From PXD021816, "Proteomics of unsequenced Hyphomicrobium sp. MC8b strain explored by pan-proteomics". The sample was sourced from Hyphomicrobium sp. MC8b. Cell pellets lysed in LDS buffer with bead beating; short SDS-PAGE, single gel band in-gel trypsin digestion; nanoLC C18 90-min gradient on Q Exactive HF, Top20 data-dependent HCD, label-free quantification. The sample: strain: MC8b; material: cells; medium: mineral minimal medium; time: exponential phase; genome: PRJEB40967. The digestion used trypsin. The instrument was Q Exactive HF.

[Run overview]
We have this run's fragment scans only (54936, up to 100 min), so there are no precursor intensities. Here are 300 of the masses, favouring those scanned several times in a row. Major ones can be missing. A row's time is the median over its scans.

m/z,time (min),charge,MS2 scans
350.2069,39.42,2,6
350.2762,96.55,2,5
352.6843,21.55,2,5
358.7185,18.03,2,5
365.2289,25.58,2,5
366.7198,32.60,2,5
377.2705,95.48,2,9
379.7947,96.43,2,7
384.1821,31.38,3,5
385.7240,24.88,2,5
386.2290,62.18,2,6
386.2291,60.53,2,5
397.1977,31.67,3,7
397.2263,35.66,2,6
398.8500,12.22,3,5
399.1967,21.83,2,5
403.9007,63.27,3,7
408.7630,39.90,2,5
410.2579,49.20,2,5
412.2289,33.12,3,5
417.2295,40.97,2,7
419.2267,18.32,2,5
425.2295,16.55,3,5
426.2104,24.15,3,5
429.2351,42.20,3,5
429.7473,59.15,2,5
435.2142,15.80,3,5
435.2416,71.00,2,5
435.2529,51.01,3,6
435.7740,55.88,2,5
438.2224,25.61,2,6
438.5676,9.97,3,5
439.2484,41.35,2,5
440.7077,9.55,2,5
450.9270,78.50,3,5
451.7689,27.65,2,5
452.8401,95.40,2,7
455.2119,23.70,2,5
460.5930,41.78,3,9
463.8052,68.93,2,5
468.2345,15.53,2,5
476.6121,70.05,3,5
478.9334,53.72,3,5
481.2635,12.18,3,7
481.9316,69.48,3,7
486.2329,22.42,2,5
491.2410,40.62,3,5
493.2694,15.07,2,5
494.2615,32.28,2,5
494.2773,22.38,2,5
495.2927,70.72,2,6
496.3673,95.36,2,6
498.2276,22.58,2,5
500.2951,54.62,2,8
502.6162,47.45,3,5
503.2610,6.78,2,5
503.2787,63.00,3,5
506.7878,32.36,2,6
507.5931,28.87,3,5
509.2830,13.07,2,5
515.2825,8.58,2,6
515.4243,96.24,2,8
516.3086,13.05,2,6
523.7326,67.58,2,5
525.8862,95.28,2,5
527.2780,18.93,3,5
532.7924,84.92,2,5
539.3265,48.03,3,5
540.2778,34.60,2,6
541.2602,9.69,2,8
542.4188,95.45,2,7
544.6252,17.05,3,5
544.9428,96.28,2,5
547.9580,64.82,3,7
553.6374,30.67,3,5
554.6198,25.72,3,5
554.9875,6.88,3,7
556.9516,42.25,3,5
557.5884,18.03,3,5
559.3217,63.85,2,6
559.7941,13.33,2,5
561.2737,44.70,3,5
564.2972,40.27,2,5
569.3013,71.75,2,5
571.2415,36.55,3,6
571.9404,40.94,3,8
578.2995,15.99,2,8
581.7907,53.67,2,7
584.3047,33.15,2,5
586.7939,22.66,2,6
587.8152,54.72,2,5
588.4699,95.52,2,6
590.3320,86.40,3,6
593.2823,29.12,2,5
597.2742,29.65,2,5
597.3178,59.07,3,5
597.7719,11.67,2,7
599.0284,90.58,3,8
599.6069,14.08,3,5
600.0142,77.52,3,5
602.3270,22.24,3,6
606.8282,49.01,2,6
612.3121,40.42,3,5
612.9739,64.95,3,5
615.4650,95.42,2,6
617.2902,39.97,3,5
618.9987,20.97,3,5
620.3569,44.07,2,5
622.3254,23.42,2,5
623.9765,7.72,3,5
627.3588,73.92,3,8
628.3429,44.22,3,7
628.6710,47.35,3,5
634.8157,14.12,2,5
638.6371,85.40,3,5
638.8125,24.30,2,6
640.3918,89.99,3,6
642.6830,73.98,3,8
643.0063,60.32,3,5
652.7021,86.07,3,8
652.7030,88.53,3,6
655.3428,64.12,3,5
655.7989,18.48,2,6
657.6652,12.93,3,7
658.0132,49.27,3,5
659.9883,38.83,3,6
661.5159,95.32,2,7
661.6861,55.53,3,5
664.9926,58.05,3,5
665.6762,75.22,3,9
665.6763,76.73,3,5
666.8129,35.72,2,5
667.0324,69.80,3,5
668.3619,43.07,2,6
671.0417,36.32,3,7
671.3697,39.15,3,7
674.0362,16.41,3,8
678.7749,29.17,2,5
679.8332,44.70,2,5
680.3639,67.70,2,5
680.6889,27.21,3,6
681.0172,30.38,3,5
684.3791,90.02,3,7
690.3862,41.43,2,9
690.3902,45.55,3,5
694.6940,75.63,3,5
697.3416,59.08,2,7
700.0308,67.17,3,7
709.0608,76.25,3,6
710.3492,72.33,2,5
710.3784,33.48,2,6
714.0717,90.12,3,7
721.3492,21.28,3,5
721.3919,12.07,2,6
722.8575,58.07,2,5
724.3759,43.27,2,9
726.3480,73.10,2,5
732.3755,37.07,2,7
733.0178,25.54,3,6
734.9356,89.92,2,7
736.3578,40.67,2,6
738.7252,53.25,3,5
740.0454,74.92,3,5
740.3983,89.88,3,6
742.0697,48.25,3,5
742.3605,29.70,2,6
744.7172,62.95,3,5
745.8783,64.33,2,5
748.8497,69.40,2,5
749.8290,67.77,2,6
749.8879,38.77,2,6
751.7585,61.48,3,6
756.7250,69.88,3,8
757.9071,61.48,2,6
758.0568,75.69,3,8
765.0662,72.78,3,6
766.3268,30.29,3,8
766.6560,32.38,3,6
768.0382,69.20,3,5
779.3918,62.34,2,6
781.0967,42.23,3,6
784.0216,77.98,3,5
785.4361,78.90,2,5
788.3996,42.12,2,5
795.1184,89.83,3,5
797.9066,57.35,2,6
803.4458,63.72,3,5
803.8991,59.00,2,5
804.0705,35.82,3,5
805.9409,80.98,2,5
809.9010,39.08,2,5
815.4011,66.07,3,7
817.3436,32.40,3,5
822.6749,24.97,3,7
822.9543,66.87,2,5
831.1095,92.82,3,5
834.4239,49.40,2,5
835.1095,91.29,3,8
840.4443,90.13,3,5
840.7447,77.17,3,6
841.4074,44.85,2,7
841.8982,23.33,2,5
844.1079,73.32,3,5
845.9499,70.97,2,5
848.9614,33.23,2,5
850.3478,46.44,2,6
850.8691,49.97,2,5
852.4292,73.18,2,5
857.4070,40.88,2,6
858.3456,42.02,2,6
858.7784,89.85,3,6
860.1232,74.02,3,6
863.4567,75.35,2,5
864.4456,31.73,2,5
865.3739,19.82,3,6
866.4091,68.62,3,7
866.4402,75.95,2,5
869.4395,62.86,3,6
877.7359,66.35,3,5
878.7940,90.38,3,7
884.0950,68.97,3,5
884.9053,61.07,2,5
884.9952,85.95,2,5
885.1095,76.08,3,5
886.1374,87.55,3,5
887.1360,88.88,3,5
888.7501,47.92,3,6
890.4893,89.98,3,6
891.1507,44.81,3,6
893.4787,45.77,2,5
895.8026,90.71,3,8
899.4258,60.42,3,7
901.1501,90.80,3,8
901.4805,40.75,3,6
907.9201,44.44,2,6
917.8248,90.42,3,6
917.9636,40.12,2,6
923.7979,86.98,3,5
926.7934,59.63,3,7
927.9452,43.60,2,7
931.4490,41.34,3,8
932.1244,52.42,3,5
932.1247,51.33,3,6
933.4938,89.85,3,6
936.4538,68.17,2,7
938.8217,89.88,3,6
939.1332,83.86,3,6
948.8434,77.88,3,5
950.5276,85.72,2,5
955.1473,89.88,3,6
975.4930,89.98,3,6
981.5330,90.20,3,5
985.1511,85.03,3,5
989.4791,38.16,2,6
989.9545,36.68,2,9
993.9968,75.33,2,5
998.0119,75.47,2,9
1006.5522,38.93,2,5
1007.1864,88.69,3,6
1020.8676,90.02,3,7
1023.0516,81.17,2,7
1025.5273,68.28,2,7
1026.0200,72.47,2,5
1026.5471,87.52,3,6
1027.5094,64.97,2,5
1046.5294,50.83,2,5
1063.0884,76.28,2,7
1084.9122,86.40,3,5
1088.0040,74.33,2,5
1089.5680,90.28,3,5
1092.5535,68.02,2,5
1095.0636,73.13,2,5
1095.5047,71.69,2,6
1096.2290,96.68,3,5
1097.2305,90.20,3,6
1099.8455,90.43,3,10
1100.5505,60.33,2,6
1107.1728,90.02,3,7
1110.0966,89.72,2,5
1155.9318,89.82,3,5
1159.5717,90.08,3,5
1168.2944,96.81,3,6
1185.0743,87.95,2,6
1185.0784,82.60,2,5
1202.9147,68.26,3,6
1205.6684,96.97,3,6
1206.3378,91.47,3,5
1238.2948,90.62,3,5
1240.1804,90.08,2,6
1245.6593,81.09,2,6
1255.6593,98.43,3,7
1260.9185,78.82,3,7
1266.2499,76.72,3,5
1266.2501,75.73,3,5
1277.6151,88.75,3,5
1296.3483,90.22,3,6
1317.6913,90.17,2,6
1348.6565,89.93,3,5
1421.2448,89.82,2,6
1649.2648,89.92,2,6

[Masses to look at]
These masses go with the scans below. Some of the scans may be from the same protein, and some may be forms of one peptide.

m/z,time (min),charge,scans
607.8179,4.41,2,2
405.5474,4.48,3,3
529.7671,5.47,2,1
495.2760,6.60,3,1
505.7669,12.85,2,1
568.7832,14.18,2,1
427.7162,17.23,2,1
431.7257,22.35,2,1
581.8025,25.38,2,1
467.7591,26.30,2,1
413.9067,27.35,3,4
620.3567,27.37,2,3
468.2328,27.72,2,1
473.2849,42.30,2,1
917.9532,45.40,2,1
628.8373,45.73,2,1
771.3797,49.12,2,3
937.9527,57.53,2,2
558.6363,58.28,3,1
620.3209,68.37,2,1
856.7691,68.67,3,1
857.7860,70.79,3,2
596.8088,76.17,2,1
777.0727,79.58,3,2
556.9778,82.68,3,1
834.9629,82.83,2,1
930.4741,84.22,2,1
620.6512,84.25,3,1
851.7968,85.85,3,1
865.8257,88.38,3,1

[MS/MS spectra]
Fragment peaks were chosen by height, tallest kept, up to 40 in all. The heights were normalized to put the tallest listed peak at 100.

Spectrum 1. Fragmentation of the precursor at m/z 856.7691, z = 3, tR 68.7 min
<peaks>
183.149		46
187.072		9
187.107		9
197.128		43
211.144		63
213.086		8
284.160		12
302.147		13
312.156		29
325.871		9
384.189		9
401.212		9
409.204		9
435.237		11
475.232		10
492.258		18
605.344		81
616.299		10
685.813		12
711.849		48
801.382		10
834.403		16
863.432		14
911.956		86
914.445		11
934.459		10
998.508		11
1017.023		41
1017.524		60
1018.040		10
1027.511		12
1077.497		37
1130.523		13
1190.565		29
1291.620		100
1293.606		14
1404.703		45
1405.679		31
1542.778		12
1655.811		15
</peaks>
What each peak is:
435.237,y3+
492.258,y4+
605.344,y5+
834.403,y7+
1077.497,y9+
1190.565,y10+
1291.620,y11+
1404.703,y12+
1655.811,y14+
211.144,b2+
1027.511,b10+
475.232,y4-NH3+
183.149,a2+
187.107,internal VS
197.128,internal PV
284.160,internal PVS
Possible peptides: {"LPVSC[Carbamidomethyl]GVSINHLTLNENDIGPYR": "99%"}
Protein: Dihydroorotase (SAMN04488557_0978, A0A1I7N103, Hyphomicrobium facile)

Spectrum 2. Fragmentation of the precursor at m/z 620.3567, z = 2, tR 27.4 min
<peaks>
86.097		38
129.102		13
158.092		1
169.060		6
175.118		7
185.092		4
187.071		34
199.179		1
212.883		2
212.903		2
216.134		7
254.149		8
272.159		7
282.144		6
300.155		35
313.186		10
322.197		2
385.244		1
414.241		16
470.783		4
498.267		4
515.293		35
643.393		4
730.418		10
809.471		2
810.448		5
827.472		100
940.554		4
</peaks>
What each peak is:
175.118,y1+
515.293,y5+
643.393,y6+
322.197,y6++
730.418,y7+
827.472,y8+
414.241,y8++
940.554,y9+
470.783,y9++
187.071,b2+
300.155,b3+
158.092,y1-NH3+
498.267,y5-NH3+
809.471,y8-H2O+
810.448,y8-NH3+
169.060,b2-H2O+
282.144,b3-H2O+
272.159,a3+
185.092,internal PS
216.134,internal SK
313.186,internal PSK
86.097,imm L/I
Possible peptides: {"EGLLPSKPATAR": "99%"}
Protein: Small ribosomal subunit protein bS21 (rpsU, N0B9X2, Hyphomicrobium denitrificans)

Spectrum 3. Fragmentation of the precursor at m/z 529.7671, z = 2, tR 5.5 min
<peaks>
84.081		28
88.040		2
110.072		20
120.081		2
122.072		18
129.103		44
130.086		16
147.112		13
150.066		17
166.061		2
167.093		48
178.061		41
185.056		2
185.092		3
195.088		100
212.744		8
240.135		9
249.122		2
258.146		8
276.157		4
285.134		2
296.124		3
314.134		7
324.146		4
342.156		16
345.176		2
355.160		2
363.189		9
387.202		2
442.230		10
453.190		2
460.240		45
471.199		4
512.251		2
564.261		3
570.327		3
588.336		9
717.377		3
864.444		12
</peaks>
What each peak is:
147.112,y1+
276.157,y2+
363.189,y3+
460.240,y4+
588.336,y5+
717.377,y6+
864.444,y7+
195.088,b2+
342.156,b3+
471.199,b4+
129.103,y1-H2O+
130.086,y1-NH3+
258.146,y2-H2O+
345.176,y3-H2O+
442.230,y4-H2O+
570.327,y5-H2O+
324.146,b3-H2O+
453.190,b4-H2O+
167.093,a2+
185.092,internal PS
285.134,internal HF
296.124,internal PSE-H2O
314.134,internal PSE
84.081,imm K-NH3
110.072,imm H
120.081,imm F
Possible peptides: {"GHFEKPSEK": "99%"}
Protein: Small ribosomal subunit protein bS21 (rpsU, N0B9X2, Hyphomicrobium denitrificans)

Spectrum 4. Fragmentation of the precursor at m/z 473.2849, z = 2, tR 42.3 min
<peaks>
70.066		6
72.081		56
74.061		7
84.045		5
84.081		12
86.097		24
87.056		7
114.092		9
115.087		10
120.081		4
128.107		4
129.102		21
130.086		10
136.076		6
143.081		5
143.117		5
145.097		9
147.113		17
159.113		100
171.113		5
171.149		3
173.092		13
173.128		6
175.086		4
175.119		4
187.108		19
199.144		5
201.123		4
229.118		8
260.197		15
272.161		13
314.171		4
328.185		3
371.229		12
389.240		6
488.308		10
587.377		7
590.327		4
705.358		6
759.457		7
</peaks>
What each peak is:
147.113,y1+
260.197,y2+
389.240,y3+
488.308,y4+
587.377,y5+
759.457,y7+
187.108,b2+
129.102,y1-H2O+
130.086,y1-NH3+
371.229,y3-H2O+
159.113,a2+
143.117,internal AV-CO
145.097,internal TA-CO
171.113,internal AV
171.149,internal VV-CO
173.092,internal TA
173.128,internal VT-CO
199.144,internal VV
201.123,internal VT
229.118,internal VE
272.161,internal VTA
328.185,internal VVE
72.081,imm V
74.061,imm T
84.045,imm E-H2O
84.081,imm K-NH3
86.097,imm L/I
Possible peptides: {"SVTAVVELK": "99%"}
Protein: Polyphosphate kinase (ppk, A0A1I7NQ91, Hyphomicrobium facile)

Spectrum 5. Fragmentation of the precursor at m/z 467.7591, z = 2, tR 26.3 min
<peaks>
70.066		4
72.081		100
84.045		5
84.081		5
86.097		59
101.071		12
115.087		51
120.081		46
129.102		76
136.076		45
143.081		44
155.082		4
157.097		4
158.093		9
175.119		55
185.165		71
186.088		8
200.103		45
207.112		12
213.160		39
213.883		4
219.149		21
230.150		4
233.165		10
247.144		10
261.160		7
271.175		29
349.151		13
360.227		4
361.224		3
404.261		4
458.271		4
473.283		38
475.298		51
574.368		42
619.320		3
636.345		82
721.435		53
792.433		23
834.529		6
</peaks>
What each peak is:
175.119,y1+
473.283,y4+
636.345,y5+
792.433,y7+
143.081,b2+
200.103,b3+
158.093,y1-NH3+
271.175,y2-NH3+
619.320,y5-NH3+
115.087,a2+
129.102,internal GV-CO
157.097,internal GV
186.088,internal GQ
349.151,internal YGQ
72.081,imm V
84.045,imm Q-NH3
86.097,imm L/I
101.071,imm Q
136.076,imm Y
Possible peptides: {"AAGVYGQIR": "85%"}
Protein: Polyphosphate kinase (ppk, A0A1I7NQ91, Hyphomicrobium facile)
Looks chimeric with: VLFVATKR, 2+, precursor 467.30. Ions: b2+ 213.160, b3+ 360.227, y3+ 404.261, y4+ 475.298, y5+ 574.368, y6+ 721.435

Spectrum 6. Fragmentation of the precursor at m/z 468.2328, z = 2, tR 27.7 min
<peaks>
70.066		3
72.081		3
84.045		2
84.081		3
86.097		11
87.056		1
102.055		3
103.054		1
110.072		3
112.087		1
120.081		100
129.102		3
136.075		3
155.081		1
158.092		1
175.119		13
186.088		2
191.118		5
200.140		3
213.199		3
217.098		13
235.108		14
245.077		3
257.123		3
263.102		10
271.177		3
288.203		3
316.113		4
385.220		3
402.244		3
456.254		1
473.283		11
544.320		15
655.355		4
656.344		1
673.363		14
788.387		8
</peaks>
What each peak is:
175.119,y1+
288.203,y2+
402.244,y3+
473.283,y4+
544.320,y5+
673.363,y6+
788.387,y7+
263.102,b2+
158.092,y1-NH3+
271.177,y2-NH3+
385.220,y3-NH3+
456.254,y4-NH3+
655.355,y6-H2O+
235.108,a2+
186.088,internal AN
245.077,internal DE
257.123,internal AAN
316.113,internal DEA
84.045,imm E-H2O
86.097,imm L/I
87.056,imm N
102.055,imm E
112.087,imm R-NH3
120.081,imm F
Possible peptides: {"FDEAANIR": "99%"}
Protein: Polyphosphate kinase (ppk, A0A1I7NQ91, Hyphomicrobium facile)

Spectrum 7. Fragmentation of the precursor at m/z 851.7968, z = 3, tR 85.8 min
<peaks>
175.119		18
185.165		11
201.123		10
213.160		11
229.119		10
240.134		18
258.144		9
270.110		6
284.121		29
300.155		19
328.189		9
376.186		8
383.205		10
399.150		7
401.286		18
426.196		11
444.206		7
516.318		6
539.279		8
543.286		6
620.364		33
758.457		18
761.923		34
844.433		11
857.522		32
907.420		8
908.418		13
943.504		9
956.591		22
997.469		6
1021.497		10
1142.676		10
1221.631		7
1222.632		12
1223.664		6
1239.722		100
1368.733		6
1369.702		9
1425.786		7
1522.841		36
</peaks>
What each peak is:
175.119,y1+
401.286,y3+
516.318,y4+
758.457,y6+
857.522,y7+
956.591,y8+
1142.676,y9+
1239.722,y10+
620.364,y10++
1425.786,y12+
1522.841,y13+
761.923,y13++
258.144,b3+
444.206,b5+
240.134,b3-H2O+
426.196,b5-H2O+
539.279,b6-H2O+
185.165,internal LV-CO
201.123,internal SI
213.160,internal LV
229.119,internal DL
270.110,internal DPG
300.155,internal IAD
328.189,internal DLV
376.186,internal LFD
383.205,internal PWV
399.150,internal DPGE
Possible peptides: {"GSIADLVLFDPGEPWVVNKDLLR": "99%"}
Protein: Dihydroorotase (SAMN04488557_0978, A0A1I7N103, Hyphomicrobium facile)

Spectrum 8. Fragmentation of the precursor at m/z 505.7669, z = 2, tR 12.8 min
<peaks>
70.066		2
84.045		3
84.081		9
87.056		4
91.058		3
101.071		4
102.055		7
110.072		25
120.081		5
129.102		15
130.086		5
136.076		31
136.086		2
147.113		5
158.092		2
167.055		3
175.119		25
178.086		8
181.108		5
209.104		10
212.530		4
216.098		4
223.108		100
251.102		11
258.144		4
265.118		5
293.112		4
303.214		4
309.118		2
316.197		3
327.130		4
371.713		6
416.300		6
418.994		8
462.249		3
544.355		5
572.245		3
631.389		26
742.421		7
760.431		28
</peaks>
What each peak is:
175.119,y1+
303.214,y2+
416.300,y3+
544.355,y4+
631.389,y5+
316.197,y5++
760.431,y6+
462.249,y7++
251.102,b2+
158.092,y1-NH3+
742.421,y6-H2O+
371.713,y6-H2O++
223.108,a2+
216.098,internal SQ
265.118,internal YE-CO
293.112,internal YE
84.045,imm E-H2O
84.081,imm K-NH3
101.071,imm Q
102.055,imm E
136.076,imm Y
Possible peptides: {"SYESQLKR": "99%"}
Protein: Polyphosphate kinase (ppk, A0A1I7NQ91, Hyphomicrobium facile)

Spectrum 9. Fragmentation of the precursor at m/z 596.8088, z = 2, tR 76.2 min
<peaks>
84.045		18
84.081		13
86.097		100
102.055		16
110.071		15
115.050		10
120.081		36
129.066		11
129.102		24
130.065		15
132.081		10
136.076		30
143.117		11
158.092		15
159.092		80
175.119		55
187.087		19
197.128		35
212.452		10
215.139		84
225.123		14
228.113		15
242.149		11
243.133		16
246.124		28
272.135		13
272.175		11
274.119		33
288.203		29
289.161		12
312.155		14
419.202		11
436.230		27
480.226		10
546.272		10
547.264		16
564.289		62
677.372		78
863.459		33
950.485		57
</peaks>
What each peak is:
175.119,y1+
289.161,y2+
436.230,y3+
564.289,y4+
677.372,y5+
863.459,y6+
950.485,y7+
243.133,b2+
158.092,y1-NH3+
272.135,y2-NH3+
419.202,y3-NH3+
547.264,y4-NH3+
225.123,b2-H2O+
312.155,b3-H2O+
102.055,a1+
215.139,a2+
242.149,internal LQ
246.124,internal SW-CO
274.119,internal SW
84.045,imm E-H2O
86.097,imm L/I
120.081,imm F
159.092,imm W
Possible peptides: {"ELSWLQFNR": "99%"}
Protein: Polyphosphate kinase (ppk, A0A1I7NQ91, Hyphomicrobium facile)

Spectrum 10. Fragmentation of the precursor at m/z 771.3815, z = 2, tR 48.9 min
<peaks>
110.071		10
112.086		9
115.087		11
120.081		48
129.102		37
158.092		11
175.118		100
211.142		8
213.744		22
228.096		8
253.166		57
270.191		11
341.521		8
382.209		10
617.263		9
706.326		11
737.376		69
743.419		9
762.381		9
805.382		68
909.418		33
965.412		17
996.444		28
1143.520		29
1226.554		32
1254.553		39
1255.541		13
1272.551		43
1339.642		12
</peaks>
What each peak is: nothing assigned
Possible peptides: no reliable match

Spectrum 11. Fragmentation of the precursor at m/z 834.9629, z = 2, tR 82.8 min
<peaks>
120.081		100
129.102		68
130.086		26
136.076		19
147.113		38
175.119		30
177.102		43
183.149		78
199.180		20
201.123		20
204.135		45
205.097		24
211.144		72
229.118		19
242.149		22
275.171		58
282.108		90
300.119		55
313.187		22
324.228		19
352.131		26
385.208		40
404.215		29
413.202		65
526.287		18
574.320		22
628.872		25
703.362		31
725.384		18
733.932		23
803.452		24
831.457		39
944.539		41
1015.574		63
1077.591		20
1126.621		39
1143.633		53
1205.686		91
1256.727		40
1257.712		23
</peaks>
What each peak is:
147.113,y1+
204.135,y2+
275.171,y3+
404.215,y4+
574.320,y6+
703.362,y7+
831.457,y8+
944.539,y9+
1015.574,y10+
1143.633,y11+
1256.727,y12+
733.932,y14++
300.119,b3+
413.202,b4+
526.287,b5+
725.384,b7+
129.102,y1-H2O+
130.086,y1-NH3+
1126.621,y11-NH3+
282.108,b3-H2O+
1077.591,b10-H2O+
385.208,a4+
183.149,internal PI-CO
201.123,internal VE-CO
211.144,internal PI
229.118,internal VE
242.149,internal IQ
313.187,internal IQA
324.228,internal PII
Possible peptides: {"DSPIIQALKEAVEAGK": "99%"}
Protein: Polyphosphate kinase (ppk, A0A1I7NQ91, Hyphomicrobium facile)

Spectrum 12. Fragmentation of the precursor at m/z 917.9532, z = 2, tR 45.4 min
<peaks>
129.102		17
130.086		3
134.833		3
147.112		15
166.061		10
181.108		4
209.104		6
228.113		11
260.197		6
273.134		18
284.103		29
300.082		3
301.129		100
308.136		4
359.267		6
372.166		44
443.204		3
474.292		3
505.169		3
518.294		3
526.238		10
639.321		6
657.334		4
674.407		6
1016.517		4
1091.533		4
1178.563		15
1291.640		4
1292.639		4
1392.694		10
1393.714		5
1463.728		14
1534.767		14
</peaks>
What each peak is: nothing assigned
Possible peptides: unassigned

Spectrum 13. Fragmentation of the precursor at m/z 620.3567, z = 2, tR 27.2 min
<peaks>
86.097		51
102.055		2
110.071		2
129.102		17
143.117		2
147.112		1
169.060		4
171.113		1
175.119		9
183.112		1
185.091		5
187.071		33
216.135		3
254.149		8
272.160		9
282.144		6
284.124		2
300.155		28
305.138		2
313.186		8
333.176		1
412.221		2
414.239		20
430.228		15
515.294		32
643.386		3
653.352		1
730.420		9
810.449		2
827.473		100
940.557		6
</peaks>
Same precursor as scan 2 and at about the same time. The peaks in common include scan 2's b3+, y1+, y5+, y6+, y7+, y8+, y8++ and y9+.
What each peak is:
175.119,y1+
515.294,y5+
643.386,y6+
730.420,y7+
827.473,y8+
414.239,y8++
940.557,y9+
187.071,b2+
300.155,b3+
810.449,y8-NH3+
169.060,b2-H2O+
282.144,b3-H2O+
102.055,a1+
272.160,a3+
143.117,internal GL-CO
171.113,internal GL
185.091,internal PS
216.135,internal SK
313.186,internal PSK
86.097,imm L/I
Possible peptides: {"EGLLPSKPATAR": "99%"}
Protein: Small ribosomal subunit protein bS21 (rpsU, N0B9X2, Hyphomicrobium denitrificans)

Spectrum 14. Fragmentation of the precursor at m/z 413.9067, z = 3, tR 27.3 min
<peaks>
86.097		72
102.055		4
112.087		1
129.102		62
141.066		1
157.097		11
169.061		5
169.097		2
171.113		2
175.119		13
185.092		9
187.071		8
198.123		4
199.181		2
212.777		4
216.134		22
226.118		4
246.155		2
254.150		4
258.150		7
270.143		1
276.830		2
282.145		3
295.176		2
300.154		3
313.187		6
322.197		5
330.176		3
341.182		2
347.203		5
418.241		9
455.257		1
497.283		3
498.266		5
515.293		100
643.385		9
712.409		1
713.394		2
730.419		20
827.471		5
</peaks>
The same neutral mass as scan 2, in a different charge state and at about the same time. Recurring here: that scan's b2+, b3+, y1+, y5+, y6+, y6++, y7+ and y8+.
What each peak is:
175.119,y1+
246.155,y2+
347.203,y3+
418.241,y4+
515.293,y5+
258.150,y5++
643.385,y6+
322.197,y6++
730.419,y7+
827.471,y8+
187.071,b2+
300.154,b3+
330.176,y3-NH3+
497.283,y5-H2O+
498.266,y5-NH3+
712.409,y7-H2O+
713.394,y7-NH3+
169.061,b2-H2O+
282.145,b3-H2O+
102.055,a1+
157.097,internal PS-CO
169.097,internal PA
171.113,internal GL
185.092,internal PS
198.123,internal SK-H2O
216.134,internal SK
270.143,internal PAT
295.176,internal PSK-H2O
313.187,internal PSK
341.182,internal PATA
86.097,imm L/I
112.087,imm R-NH3
Possible peptides: {"EGLLPSKPATAR": "99%"}
Protein: Small ribosomal subunit protein bS21 (rpsU, N0B9X2, Hyphomicrobium denitrificans)

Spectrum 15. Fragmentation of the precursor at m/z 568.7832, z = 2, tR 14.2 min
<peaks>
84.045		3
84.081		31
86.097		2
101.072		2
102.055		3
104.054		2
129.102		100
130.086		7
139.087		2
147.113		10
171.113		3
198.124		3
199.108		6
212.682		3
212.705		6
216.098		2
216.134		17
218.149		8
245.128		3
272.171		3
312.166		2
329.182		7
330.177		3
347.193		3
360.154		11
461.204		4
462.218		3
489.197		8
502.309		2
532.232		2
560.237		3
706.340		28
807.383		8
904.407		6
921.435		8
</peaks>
What each peak is:
147.113,y1+
218.149,y2+
347.193,y3+
462.218,y4+
706.340,y6+
807.383,y7+
921.435,y8+
216.134,b2+
330.177,b3+
129.102,y1-H2O+
130.086,y1-NH3+
329.182,y3-H2O+
904.407,y8-NH3+
198.124,b2-H2O+
199.108,b2-NH3+
312.166,b3-H2O+
360.154,internal PFD
461.204,internal TPFD
489.197,internal PFDE
560.237,internal PFDEA
84.045,imm E-H2O
84.081,imm K-NH3
102.055,imm E
Possible peptides: {"SKNTPFDEAK": "99%"}
Protein: Dihydroorotase (SAMN04488557_0978, A0A1I7N103, Hyphomicrobium facile)

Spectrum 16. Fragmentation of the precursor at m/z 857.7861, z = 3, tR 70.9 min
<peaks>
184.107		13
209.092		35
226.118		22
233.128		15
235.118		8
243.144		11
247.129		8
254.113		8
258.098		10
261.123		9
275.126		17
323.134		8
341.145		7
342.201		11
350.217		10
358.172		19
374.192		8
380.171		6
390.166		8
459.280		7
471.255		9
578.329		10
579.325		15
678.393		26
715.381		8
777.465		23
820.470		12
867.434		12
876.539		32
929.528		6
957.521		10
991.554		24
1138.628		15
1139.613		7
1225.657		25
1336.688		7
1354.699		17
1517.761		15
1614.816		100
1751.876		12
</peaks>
What each peak is: nothing assigned
Possible peptides: unassigned

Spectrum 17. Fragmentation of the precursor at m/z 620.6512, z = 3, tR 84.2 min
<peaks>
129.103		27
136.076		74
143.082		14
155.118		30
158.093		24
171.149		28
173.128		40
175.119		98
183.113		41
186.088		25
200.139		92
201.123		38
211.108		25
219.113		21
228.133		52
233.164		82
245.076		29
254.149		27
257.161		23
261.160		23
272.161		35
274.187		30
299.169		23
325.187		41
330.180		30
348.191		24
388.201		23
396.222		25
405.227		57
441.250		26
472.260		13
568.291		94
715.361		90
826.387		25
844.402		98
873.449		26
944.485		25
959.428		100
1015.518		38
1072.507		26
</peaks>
What each peak is:
175.119,y1+
274.187,y2+
405.227,y3+
568.291,y4+
715.361,y5+
844.402,y6+
959.428,y7+
1072.507,y8+
261.160,b2+
348.191,b3+
158.093,y1-NH3+
257.161,y2-NH3+
388.201,y3-NH3+
826.387,y6-H2O+
330.180,b3-H2O+
233.164,a2+
143.082,internal AA
173.128,internal LS-CO
183.113,internal LS-H2O
186.088,internal AN
200.139,internal NL-CO
201.123,internal LS
228.133,internal NL
245.076,internal DE
254.149,internal SIA-H2O
272.161,internal SIA
299.169,internal ANL
136.076,imm Y
Possible peptides: {"FLSIAAANLDEFYMVR": "99%"}
Protein: a variant or close relative of Polyphosphate kinase (ppk, A0A1I7NQ91, Hyphomicrobium facile)

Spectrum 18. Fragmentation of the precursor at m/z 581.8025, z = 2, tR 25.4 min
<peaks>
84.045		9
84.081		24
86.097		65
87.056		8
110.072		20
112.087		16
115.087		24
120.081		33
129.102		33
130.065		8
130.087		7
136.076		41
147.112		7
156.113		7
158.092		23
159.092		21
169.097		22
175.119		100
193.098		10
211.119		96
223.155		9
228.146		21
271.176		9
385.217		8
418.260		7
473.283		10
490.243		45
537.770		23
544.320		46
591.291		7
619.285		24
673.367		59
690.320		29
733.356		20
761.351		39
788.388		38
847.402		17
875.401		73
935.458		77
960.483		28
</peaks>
Relative to scan 6, this peptide measures about 227.14 Da heavier. The peaks in common include that scan's y1+, y4+, y5+, y6+ and y7+. Moved by the same mass: scan 6's b2+ to 490.243 (b4+ here).
What each peak is:
175.119,y1+
473.283,y4+
544.320,y5+
673.367,y6+
788.388,y7+
935.458,y8+
228.146,b2+
490.243,b4+
619.285,b5+
690.320,b6+
761.351,b7+
875.401,b8+
158.092,y1-NH3+
271.176,y2-NH3+
385.217,y3-NH3+
537.770,y9-NH3++
211.119,b2-NH3+
591.291,a5+
847.402,a8+
84.045,imm E-H2O
86.097,imm L/I
87.056,imm N
112.087,imm R-NH3
120.081,imm F
Possible peptides: {"ARFDEAANIR": "99%"}
Protein: Polyphosphate kinase (ppk, A0A1I7NQ91, Hyphomicrobium facile)

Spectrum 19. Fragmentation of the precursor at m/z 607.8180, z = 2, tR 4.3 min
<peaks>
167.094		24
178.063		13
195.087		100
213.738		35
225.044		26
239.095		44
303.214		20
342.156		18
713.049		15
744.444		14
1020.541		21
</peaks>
Compared with scan 3, this peptide measures about 156.10 Da heavier. The peaks in common include that scan's b2+ and b3+. Shifted by that mass: scan 3's y1+ to 303.214 (y2+ here), y5+ to 744.444 (y6+ here), y7+ to 1020.541 (y8+ here).
What each peak is:
303.214,y2+
744.444,y6+
1020.541,y8+
195.087,b2+
342.156,b3+
167.094,a2+
Possible peptides: {"GHFEKPSEKR": "90%"}
Protein: Small ribosomal subunit protein bS21 (rpsU, N0B9X2, Hyphomicrobium denitrificans)

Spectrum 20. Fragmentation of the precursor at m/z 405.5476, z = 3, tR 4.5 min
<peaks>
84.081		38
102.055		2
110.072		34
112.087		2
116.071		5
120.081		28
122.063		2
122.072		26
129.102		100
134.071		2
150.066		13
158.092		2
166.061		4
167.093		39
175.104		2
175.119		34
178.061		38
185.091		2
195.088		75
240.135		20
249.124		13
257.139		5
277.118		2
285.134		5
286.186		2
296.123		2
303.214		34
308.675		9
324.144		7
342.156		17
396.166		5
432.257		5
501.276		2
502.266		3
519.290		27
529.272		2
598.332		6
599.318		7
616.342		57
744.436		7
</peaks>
The same neutral mass as scan 19, at another charge and at about the same time. The peaks in common include that scan's b2+, b3+, y2+ and y6+.
What each peak is:
175.119,y1+
303.214,y2+
432.257,y3+
519.290,y4+
616.342,y5+
308.675,y5++
744.436,y6+
195.088,b2+
342.156,b3+
158.092,y1-NH3+
286.186,y2-NH3+
501.276,y4-H2O+
502.266,y4-NH3+
598.332,y5-H2O+
599.318,y5-NH3+
324.144,b3-H2O+
167.093,a2+
185.091,internal PS
249.124,internal FE-CO
257.139,internal HF-CO
277.118,internal FE
285.134,internal HF
84.081,imm K-NH3
102.055,imm E
110.072,imm H
112.087,imm R-NH3
120.081,imm F
Possible peptides: {"GHFEKPSEKR": "99%"}
Protein: Small ribosomal subunit protein bS21 (rpsU, N0B9X2, Hyphomicrobium denitrificans)

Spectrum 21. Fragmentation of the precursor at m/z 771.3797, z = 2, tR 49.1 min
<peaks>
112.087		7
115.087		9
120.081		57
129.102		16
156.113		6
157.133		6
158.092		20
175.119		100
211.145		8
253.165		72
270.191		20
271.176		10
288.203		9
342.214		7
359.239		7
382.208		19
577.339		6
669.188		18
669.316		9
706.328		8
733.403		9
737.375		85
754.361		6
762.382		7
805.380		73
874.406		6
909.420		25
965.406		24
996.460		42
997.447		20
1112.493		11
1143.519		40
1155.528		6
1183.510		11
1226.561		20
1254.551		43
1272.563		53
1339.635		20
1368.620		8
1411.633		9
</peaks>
What each peak is: nothing assigned
Possible peptides: not identified

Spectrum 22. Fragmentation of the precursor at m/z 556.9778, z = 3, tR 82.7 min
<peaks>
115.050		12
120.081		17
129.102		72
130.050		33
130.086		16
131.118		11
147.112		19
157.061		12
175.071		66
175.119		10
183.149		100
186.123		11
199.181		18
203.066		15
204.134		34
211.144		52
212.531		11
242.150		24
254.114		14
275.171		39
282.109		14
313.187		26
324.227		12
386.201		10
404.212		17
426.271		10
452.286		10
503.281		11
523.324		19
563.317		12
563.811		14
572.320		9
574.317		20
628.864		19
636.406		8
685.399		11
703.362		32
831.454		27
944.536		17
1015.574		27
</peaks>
Same neutral mass as scan 11, in a different charge state and at about the same time. The peaks in common include scan 11's y2+, y3+, y4+, y6+, y7+, y8+, y9+ and y10+.
What each peak is:
147.112,y1+
204.134,y2+
275.171,y3+
404.212,y4+
503.281,y5+
574.317,y6+
703.362,y7+
831.454,y8+
944.536,y9+
1015.574,y10+
572.320,y11++
628.864,y12++
685.399,y13++
203.066,b2+
129.102,y1-H2O+
130.086,y1-NH3+
186.123,y2-H2O+
386.201,y4-H2O+
563.317,y11-H2O++
563.811,y11-NH3++
282.109,b3-H2O+
175.071,a2+
183.149,internal PI-CO
211.144,internal PI
242.150,internal IQ
313.187,internal IQA
324.227,internal PII
426.271,internal IIQA
452.286,internal PIIQ
523.324,internal PIIQA
636.406,internal PIIQAL
Possible peptides: {"DSPIIQALKEAVEAGK": "99%"}
Protein: Polyphosphate kinase (ppk, A0A1I7NQ91, Hyphomicrobium facile)

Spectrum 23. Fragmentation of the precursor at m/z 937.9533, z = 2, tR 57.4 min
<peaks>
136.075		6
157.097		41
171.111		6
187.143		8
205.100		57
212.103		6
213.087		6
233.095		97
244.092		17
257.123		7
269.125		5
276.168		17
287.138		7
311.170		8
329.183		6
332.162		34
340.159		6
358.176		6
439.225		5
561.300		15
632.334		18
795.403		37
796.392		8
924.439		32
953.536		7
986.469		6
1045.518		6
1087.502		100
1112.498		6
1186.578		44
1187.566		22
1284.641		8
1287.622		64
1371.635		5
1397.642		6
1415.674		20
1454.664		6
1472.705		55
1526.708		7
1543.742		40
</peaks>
What each peak is:
276.168,y2+
561.300,y5+
632.334,y6+
795.403,y7+
924.439,y8+
1087.502,y9+
1186.578,y10+
1287.622,y11+
1415.674,y12+
1472.705,y13+
1543.742,y14+
233.095,b2+
332.162,b3+
1371.635,b13+
1397.642,y12-H2O+
1454.664,y13-H2O+
1526.708,y14-NH3+
205.100,a2+
157.097,internal GV
171.111,internal VA
257.123,internal AGQ
269.125,internal GQT-H2O
287.138,internal GQT
311.170,internal QTV-H2O
329.183,internal QTV
136.075,imm Y
Possible peptides: {"TMVAGQTVYEYAGVERT": "99%"}
Protein: Dihydroorotase (SAMN04488557_0978, A0A1I7N103, Hyphomicrobium facile)

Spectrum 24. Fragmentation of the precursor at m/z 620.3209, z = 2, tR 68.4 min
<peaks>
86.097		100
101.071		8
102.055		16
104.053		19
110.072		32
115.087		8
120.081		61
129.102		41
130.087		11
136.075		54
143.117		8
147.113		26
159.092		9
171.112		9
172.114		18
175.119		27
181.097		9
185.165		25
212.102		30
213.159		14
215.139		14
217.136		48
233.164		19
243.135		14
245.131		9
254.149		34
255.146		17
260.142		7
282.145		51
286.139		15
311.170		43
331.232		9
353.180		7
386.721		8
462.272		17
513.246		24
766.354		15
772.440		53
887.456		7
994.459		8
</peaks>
What each peak is:
147.113,y1+
331.232,y3+
462.272,y4+
772.440,y7+
386.721,y7++
887.456,y8+
282.145,b3+
353.180,b4+
129.102,y1-H2O+
130.087,y1-NH3+
254.149,a3+
286.139,internal VAD
311.170,internal PNV
513.246,internal PNVMA
86.097,imm L/I
101.071,imm Q
104.053,imm M
Possible peptides: {"[Gln->pyro-Glu]-QAVADPNVMAIK": "90%"}
Protein: Polyphosphate kinase (ppk, A0A1I7NQ91, Hyphomicrobium facile)

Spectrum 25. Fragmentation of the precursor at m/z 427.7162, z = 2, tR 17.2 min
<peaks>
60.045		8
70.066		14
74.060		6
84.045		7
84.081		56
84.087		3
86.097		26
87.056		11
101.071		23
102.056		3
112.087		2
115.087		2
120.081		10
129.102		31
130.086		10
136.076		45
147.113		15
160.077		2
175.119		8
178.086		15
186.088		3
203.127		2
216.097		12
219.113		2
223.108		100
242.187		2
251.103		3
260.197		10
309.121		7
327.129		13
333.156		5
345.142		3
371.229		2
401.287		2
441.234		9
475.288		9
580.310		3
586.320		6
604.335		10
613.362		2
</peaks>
Compared with scan 8, this peptide measures about 156.10 Da lighter. Shared peaks include scan 8's b2+. Moved by the same mass: scan 8's y2+ to 147.113 (y1+ here), y3+ to 260.197 (y2+ here), y5+ to 475.288 (y4+ here), y6+ to 604.335 (y5+ here).
What each peak is:
147.113,y1+
260.197,y2+
475.288,y4+
604.335,y5+
251.103,b2+
129.102,y1-H2O+
130.086,y1-NH3+
242.187,y2-H2O+
371.229,y3-NH3+
586.320,y5-H2O+
60.045,a1+
223.108,a2+
216.097,internal SQ
327.129,internal ESQ-H2O
345.142,internal ESQ
84.045,imm E-H2O
84.081,imm K-NH3
86.097,imm L/I
101.071,imm Q
102.056,imm E
136.076,imm Y
Possible peptides: {"SYESQLK": "95%"}
Protein: Polyphosphate kinase (ppk, A0A1I7NQ91, Hyphomicrobium facile)

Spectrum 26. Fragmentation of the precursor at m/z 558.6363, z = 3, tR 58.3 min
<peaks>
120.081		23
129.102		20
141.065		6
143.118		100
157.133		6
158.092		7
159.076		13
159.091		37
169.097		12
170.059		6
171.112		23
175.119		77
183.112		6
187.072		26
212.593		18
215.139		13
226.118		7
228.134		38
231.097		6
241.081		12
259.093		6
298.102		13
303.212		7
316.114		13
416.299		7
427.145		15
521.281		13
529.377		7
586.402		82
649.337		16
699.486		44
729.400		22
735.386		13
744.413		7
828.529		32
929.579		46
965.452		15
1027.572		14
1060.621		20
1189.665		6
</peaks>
What each peak is:
175.119,y1+
303.212,y2+
416.299,y3+
529.377,y4+
586.402,y5+
699.486,y6+
828.529,y7+
929.579,y8+
1060.621,y9+
1189.665,y10+
171.112,b2+
158.092,y1-NH3+
143.118,a2+
159.076,internal GE-CO
187.072,internal GE
231.097,internal TE
241.081,internal EE-H2O
259.093,internal EE
298.102,internal GEE-H2O
316.114,internal GEE
Possible peptides: {"GLQGEEMTEIGLLKR": "99%"}
Protein: Dihydroorotase (SAMN04488557_0978, A0A1I7N103, Hyphomicrobium facile)

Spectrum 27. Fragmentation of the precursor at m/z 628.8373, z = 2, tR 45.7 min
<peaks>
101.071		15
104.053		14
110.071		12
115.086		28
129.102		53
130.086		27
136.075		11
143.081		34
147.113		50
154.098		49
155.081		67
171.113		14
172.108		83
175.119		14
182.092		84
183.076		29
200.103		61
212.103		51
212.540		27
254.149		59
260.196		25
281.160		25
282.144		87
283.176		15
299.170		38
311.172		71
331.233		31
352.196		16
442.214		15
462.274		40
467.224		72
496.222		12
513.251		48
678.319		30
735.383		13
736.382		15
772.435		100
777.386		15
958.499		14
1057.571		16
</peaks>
Against scan 24, the neutral mass is about 17.03 Da heavier. The peaks in common include scan 24's y1+, y3+, y4+ and y7+. Shifted by that mass: that scan's b3+ to 299.170.
What each peak is:
147.113,y1+
260.196,y2+
331.233,y3+
462.274,y4+
772.435,y7+
958.499,y9+
1057.571,y10+
200.103,b2+
299.170,b3+
129.102,y1-H2O+
130.086,y1-NH3+
182.092,b2-H2O+
183.076,b2-NH3+
281.160,b3-H2O+
282.144,b3-NH3+
352.196,b4-H2O+
467.224,b5-H2O+
678.319,b7-H2O+
777.386,b8-H2O+
101.071,a1+
172.108,a2+
171.113,internal AV
212.103,internal PN
311.172,internal PNV
442.214,internal PNVM
513.251,internal PNVMA
104.053,imm M
Possible peptides: {"QAVADPNVMAIK": "99%"}
Protein: Polyphosphate kinase (ppk, A0A1I7NQ91, Hyphomicrobium facile)

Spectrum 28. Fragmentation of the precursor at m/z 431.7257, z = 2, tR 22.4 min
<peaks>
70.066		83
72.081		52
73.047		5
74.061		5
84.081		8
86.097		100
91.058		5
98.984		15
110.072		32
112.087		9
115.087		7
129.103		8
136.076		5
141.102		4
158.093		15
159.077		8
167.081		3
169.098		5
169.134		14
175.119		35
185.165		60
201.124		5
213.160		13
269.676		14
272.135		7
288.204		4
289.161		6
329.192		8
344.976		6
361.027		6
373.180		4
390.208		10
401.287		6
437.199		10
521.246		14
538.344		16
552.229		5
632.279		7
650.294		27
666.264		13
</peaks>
What each peak is:
175.119,y1+
289.161,y3+
390.208,y4+
521.246,y5+
650.294,y6+
213.160,b2+
158.093,y1-NH3+
272.135,y3-NH3+
373.180,y4-NH3+
632.279,y6-H2O+
185.165,a2+
159.077,internal TG
72.081,imm V
74.061,imm T
86.097,imm L/I
112.087,imm R-NH3
Possible peptides: {"LVEMTGGR": "50%", "IVEMTGGR": "50%"}
Protein: Dihydroorotase (SAMN04488557_0978, A0A1I7N103, Hyphomicrobium facile)

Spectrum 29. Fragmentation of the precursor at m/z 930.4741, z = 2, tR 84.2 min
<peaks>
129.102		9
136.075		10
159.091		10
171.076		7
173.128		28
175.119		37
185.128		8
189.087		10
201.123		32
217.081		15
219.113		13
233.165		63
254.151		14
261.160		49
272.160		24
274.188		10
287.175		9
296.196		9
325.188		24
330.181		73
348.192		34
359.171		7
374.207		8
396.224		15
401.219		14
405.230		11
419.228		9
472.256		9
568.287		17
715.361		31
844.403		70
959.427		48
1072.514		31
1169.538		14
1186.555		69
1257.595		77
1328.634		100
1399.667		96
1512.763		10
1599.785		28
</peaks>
Same neutral mass as scan 17, at another charge and at about the same time. Recurring here: scan 17's y1+, y2+, y3+, y4+, y5+, y6+, y7+ and y8+.
What each peak is:
175.119,y1+
274.188,y2+
405.230,y3+
568.287,y4+
715.361,y5+
844.403,y6+
959.427,y7+
1072.514,y8+
1186.555,y9+
1257.595,y10+
1328.634,y11+
1399.667,y12+
1512.763,y13+
1599.785,y14+
261.160,b2+
348.192,b3+
1169.538,y9-NH3+
330.181,b3-H2O+
233.165,a2+
173.128,internal LS-CO
185.128,internal IA
201.123,internal LS
254.151,internal SIA-H2O
272.160,internal SIA
136.075,imm Y
Possible peptides: {"FLSIAAANLDEFYMVR": "99%"}
Protein: a variant or close relative of Polyphosphate kinase (ppk, A0A1I7NQ91, Hyphomicrobium facile)

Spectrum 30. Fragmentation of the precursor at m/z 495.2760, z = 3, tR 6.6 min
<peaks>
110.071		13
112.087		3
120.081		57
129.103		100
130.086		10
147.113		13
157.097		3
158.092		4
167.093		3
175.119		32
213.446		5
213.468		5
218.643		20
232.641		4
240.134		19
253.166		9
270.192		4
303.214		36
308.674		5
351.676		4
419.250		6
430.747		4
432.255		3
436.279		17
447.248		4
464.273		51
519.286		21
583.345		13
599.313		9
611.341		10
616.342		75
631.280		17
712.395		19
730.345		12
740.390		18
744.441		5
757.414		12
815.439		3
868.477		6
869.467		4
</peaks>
Against scan 19, the neutral mass is about 269.18 Da heavier. Shared peaks include that scan's y2+ and y6+. Moved by the same mass: scan 19's b2+ to 464.273 (b4+ here), b3+ to 611.341 (b5+ here).
What each peak is:
175.119,y1+
303.214,y2+
432.255,y3+
519.286,y4+
616.342,y5+
308.674,y5++
744.441,y6+
270.192,b2+
464.273,b4+
232.641,b4++
611.341,b5+
740.390,b6+
868.477,b7+
158.092,y1-NH3+
599.313,y5-NH3+
253.166,b2-NH3+
447.248,b4-NH3+
436.279,a4+
583.345,a5+
110.071,imm H
112.087,imm R-NH3
120.081,imm F
Possible peptides: {"LRGHFEKPSEKR": "99%"}
Protein: Small ribosomal subunit protein bS21 (rpsU, N0B9X2, Hyphomicrobium denitrificans)

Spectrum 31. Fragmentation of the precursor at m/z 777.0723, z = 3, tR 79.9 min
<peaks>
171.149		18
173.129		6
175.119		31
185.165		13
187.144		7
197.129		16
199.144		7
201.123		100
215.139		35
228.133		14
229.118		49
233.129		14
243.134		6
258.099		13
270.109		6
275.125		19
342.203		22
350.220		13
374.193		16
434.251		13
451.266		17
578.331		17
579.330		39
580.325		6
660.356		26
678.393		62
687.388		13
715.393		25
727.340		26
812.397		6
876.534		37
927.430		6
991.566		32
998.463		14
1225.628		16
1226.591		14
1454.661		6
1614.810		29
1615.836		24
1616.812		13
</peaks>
What each peak is: nothing assigned
Possible peptides: unassigned

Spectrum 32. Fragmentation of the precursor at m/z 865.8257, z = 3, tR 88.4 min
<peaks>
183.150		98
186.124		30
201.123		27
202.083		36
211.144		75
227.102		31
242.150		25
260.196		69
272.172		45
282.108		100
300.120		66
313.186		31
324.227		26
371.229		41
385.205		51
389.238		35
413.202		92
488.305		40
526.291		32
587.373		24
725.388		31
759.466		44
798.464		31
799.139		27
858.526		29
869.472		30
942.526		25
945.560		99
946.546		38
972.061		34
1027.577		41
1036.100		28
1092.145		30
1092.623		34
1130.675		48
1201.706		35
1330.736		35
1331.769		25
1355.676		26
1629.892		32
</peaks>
Against scan 22, the neutral mass is about 926.54 Da heavier. Shifted by that mass, divided by the ion's charge: that scan's y2+ to 1130.675 (y11+ here), y3+ to 1201.706 (y12+ here), y4+ to 1330.736 (y13+ here), y7+ to 1629.892 (y16+ here), y12++ to 1092.145 (y21++ here).
What each peak is:
260.196,y2+
389.238,y3+
488.305,y4+
587.373,y5+
759.466,y7+
858.526,y8+
945.560,y9+
1130.675,y11+
1201.706,y12+
1330.736,y13+
1629.892,y16+
1092.145,y21++
300.120,b3+
413.202,b4+
526.291,b5+
725.388,b7+
869.472,b17++
371.229,y3-H2O+
282.108,b3-H2O+
385.205,a4+
183.150,internal PI-CO
186.124,internal GK
201.123,internal VT
211.144,internal PI
242.150,internal IQ
313.186,internal IQA
324.227,internal PII
Possible peptides: {"DSPIIQALKEAVEAGKSVTAVVELK": "99%"}
Protein: Polyphosphate kinase (ppk, A0A1I7NQ91, Hyphomicrobium facile)

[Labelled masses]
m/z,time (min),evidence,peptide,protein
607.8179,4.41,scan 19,GHFEKPSEKR,rpsU
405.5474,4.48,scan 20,GHFEKPSEKR,rpsU
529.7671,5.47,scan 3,GHFEKPSEK,rpsU
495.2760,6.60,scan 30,LRGHFEKPSEKR,rpsU
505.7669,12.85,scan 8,SYESQLKR,ppk
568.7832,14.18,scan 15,SKNTPFDEAK,Dihydroorotase (A0A1I7N103)
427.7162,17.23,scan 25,SYESQLK,ppk
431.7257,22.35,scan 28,LVEMTGGR (I or L uncertain),Dihydroorotase (A0A1I7N103)
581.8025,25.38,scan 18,ARFDEAANIR,ppk
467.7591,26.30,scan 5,AAGVYGQIR,ppk
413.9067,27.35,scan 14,EGLLPSKPATAR,rpsU
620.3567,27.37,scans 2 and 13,EGLLPSKPATAR,rpsU
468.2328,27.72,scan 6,FDEAANIR,ppk
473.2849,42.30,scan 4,SVTAVVELK,ppk
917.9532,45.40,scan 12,no label,-
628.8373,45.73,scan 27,QAVADPNVMAIK,ppk
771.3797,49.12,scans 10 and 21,no label,-
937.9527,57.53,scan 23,TMVAGQTVYEYAGVERT,Dihydroorotase (A0A1I7N103)
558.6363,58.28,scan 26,GLQGEEMTEIGLLKR,Dihydroorotase (A0A1I7N103)
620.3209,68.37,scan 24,[Gln->pyro-Glu]-QAVADPNVMAIK,ppk
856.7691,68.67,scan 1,LPVSC[Carbamidomethyl]GVSINHLTLNENDIGPYR,Dihydroorotase (A0A1I7N103)
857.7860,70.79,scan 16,no label,-
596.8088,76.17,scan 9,ELSWLQFNR,ppk
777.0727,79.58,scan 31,no label,-
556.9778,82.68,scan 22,DSPIIQALKEAVEAGK,ppk
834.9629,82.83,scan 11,DSPIIQALKEAVEAGK,ppk
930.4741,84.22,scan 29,FLSIAAANLDEFYMVR,a variant or close relative of ppk
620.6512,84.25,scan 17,FLSIAAANLDEFYMVR,a variant or close relative of ppk
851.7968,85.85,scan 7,GSIADLVLFDPGEPWVVNKDLLR,Dihydroorotase (A0A1I7N103)
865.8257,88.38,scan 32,DSPIIQALKEAVEAGKSVTAVVELK,ppk

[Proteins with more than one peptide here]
- Scans 1, 7, 15, 23, 26 and 28: 6 peptides of Dihydroorotase (SAMN04488557_0978, A0A1I7N103, Hyphomicrobium facile). These scans cover residues 144-158, 234-241, 264-286, 385-407, 410-419 and 427-443 of its 443 residues.
- Scans 2, 3, 13, 14, 19, 20 and 30: 4 peptides of Small ribosomal subunit protein bS21 (rpsU, N0B9X2, Hyphomicrobium denitrificans). These scans cover residues 32-43 and 65-76 of its 111 residues.
- Scans 4, 5, 6, 8, 9, 11, 17, 18, 22, 24, 25, 27, 29 and 32: 11 peptides of Polyphosphate kinase (ppk, A0A1I7NQ91, Hyphomicrobium facile) or of its close relatives.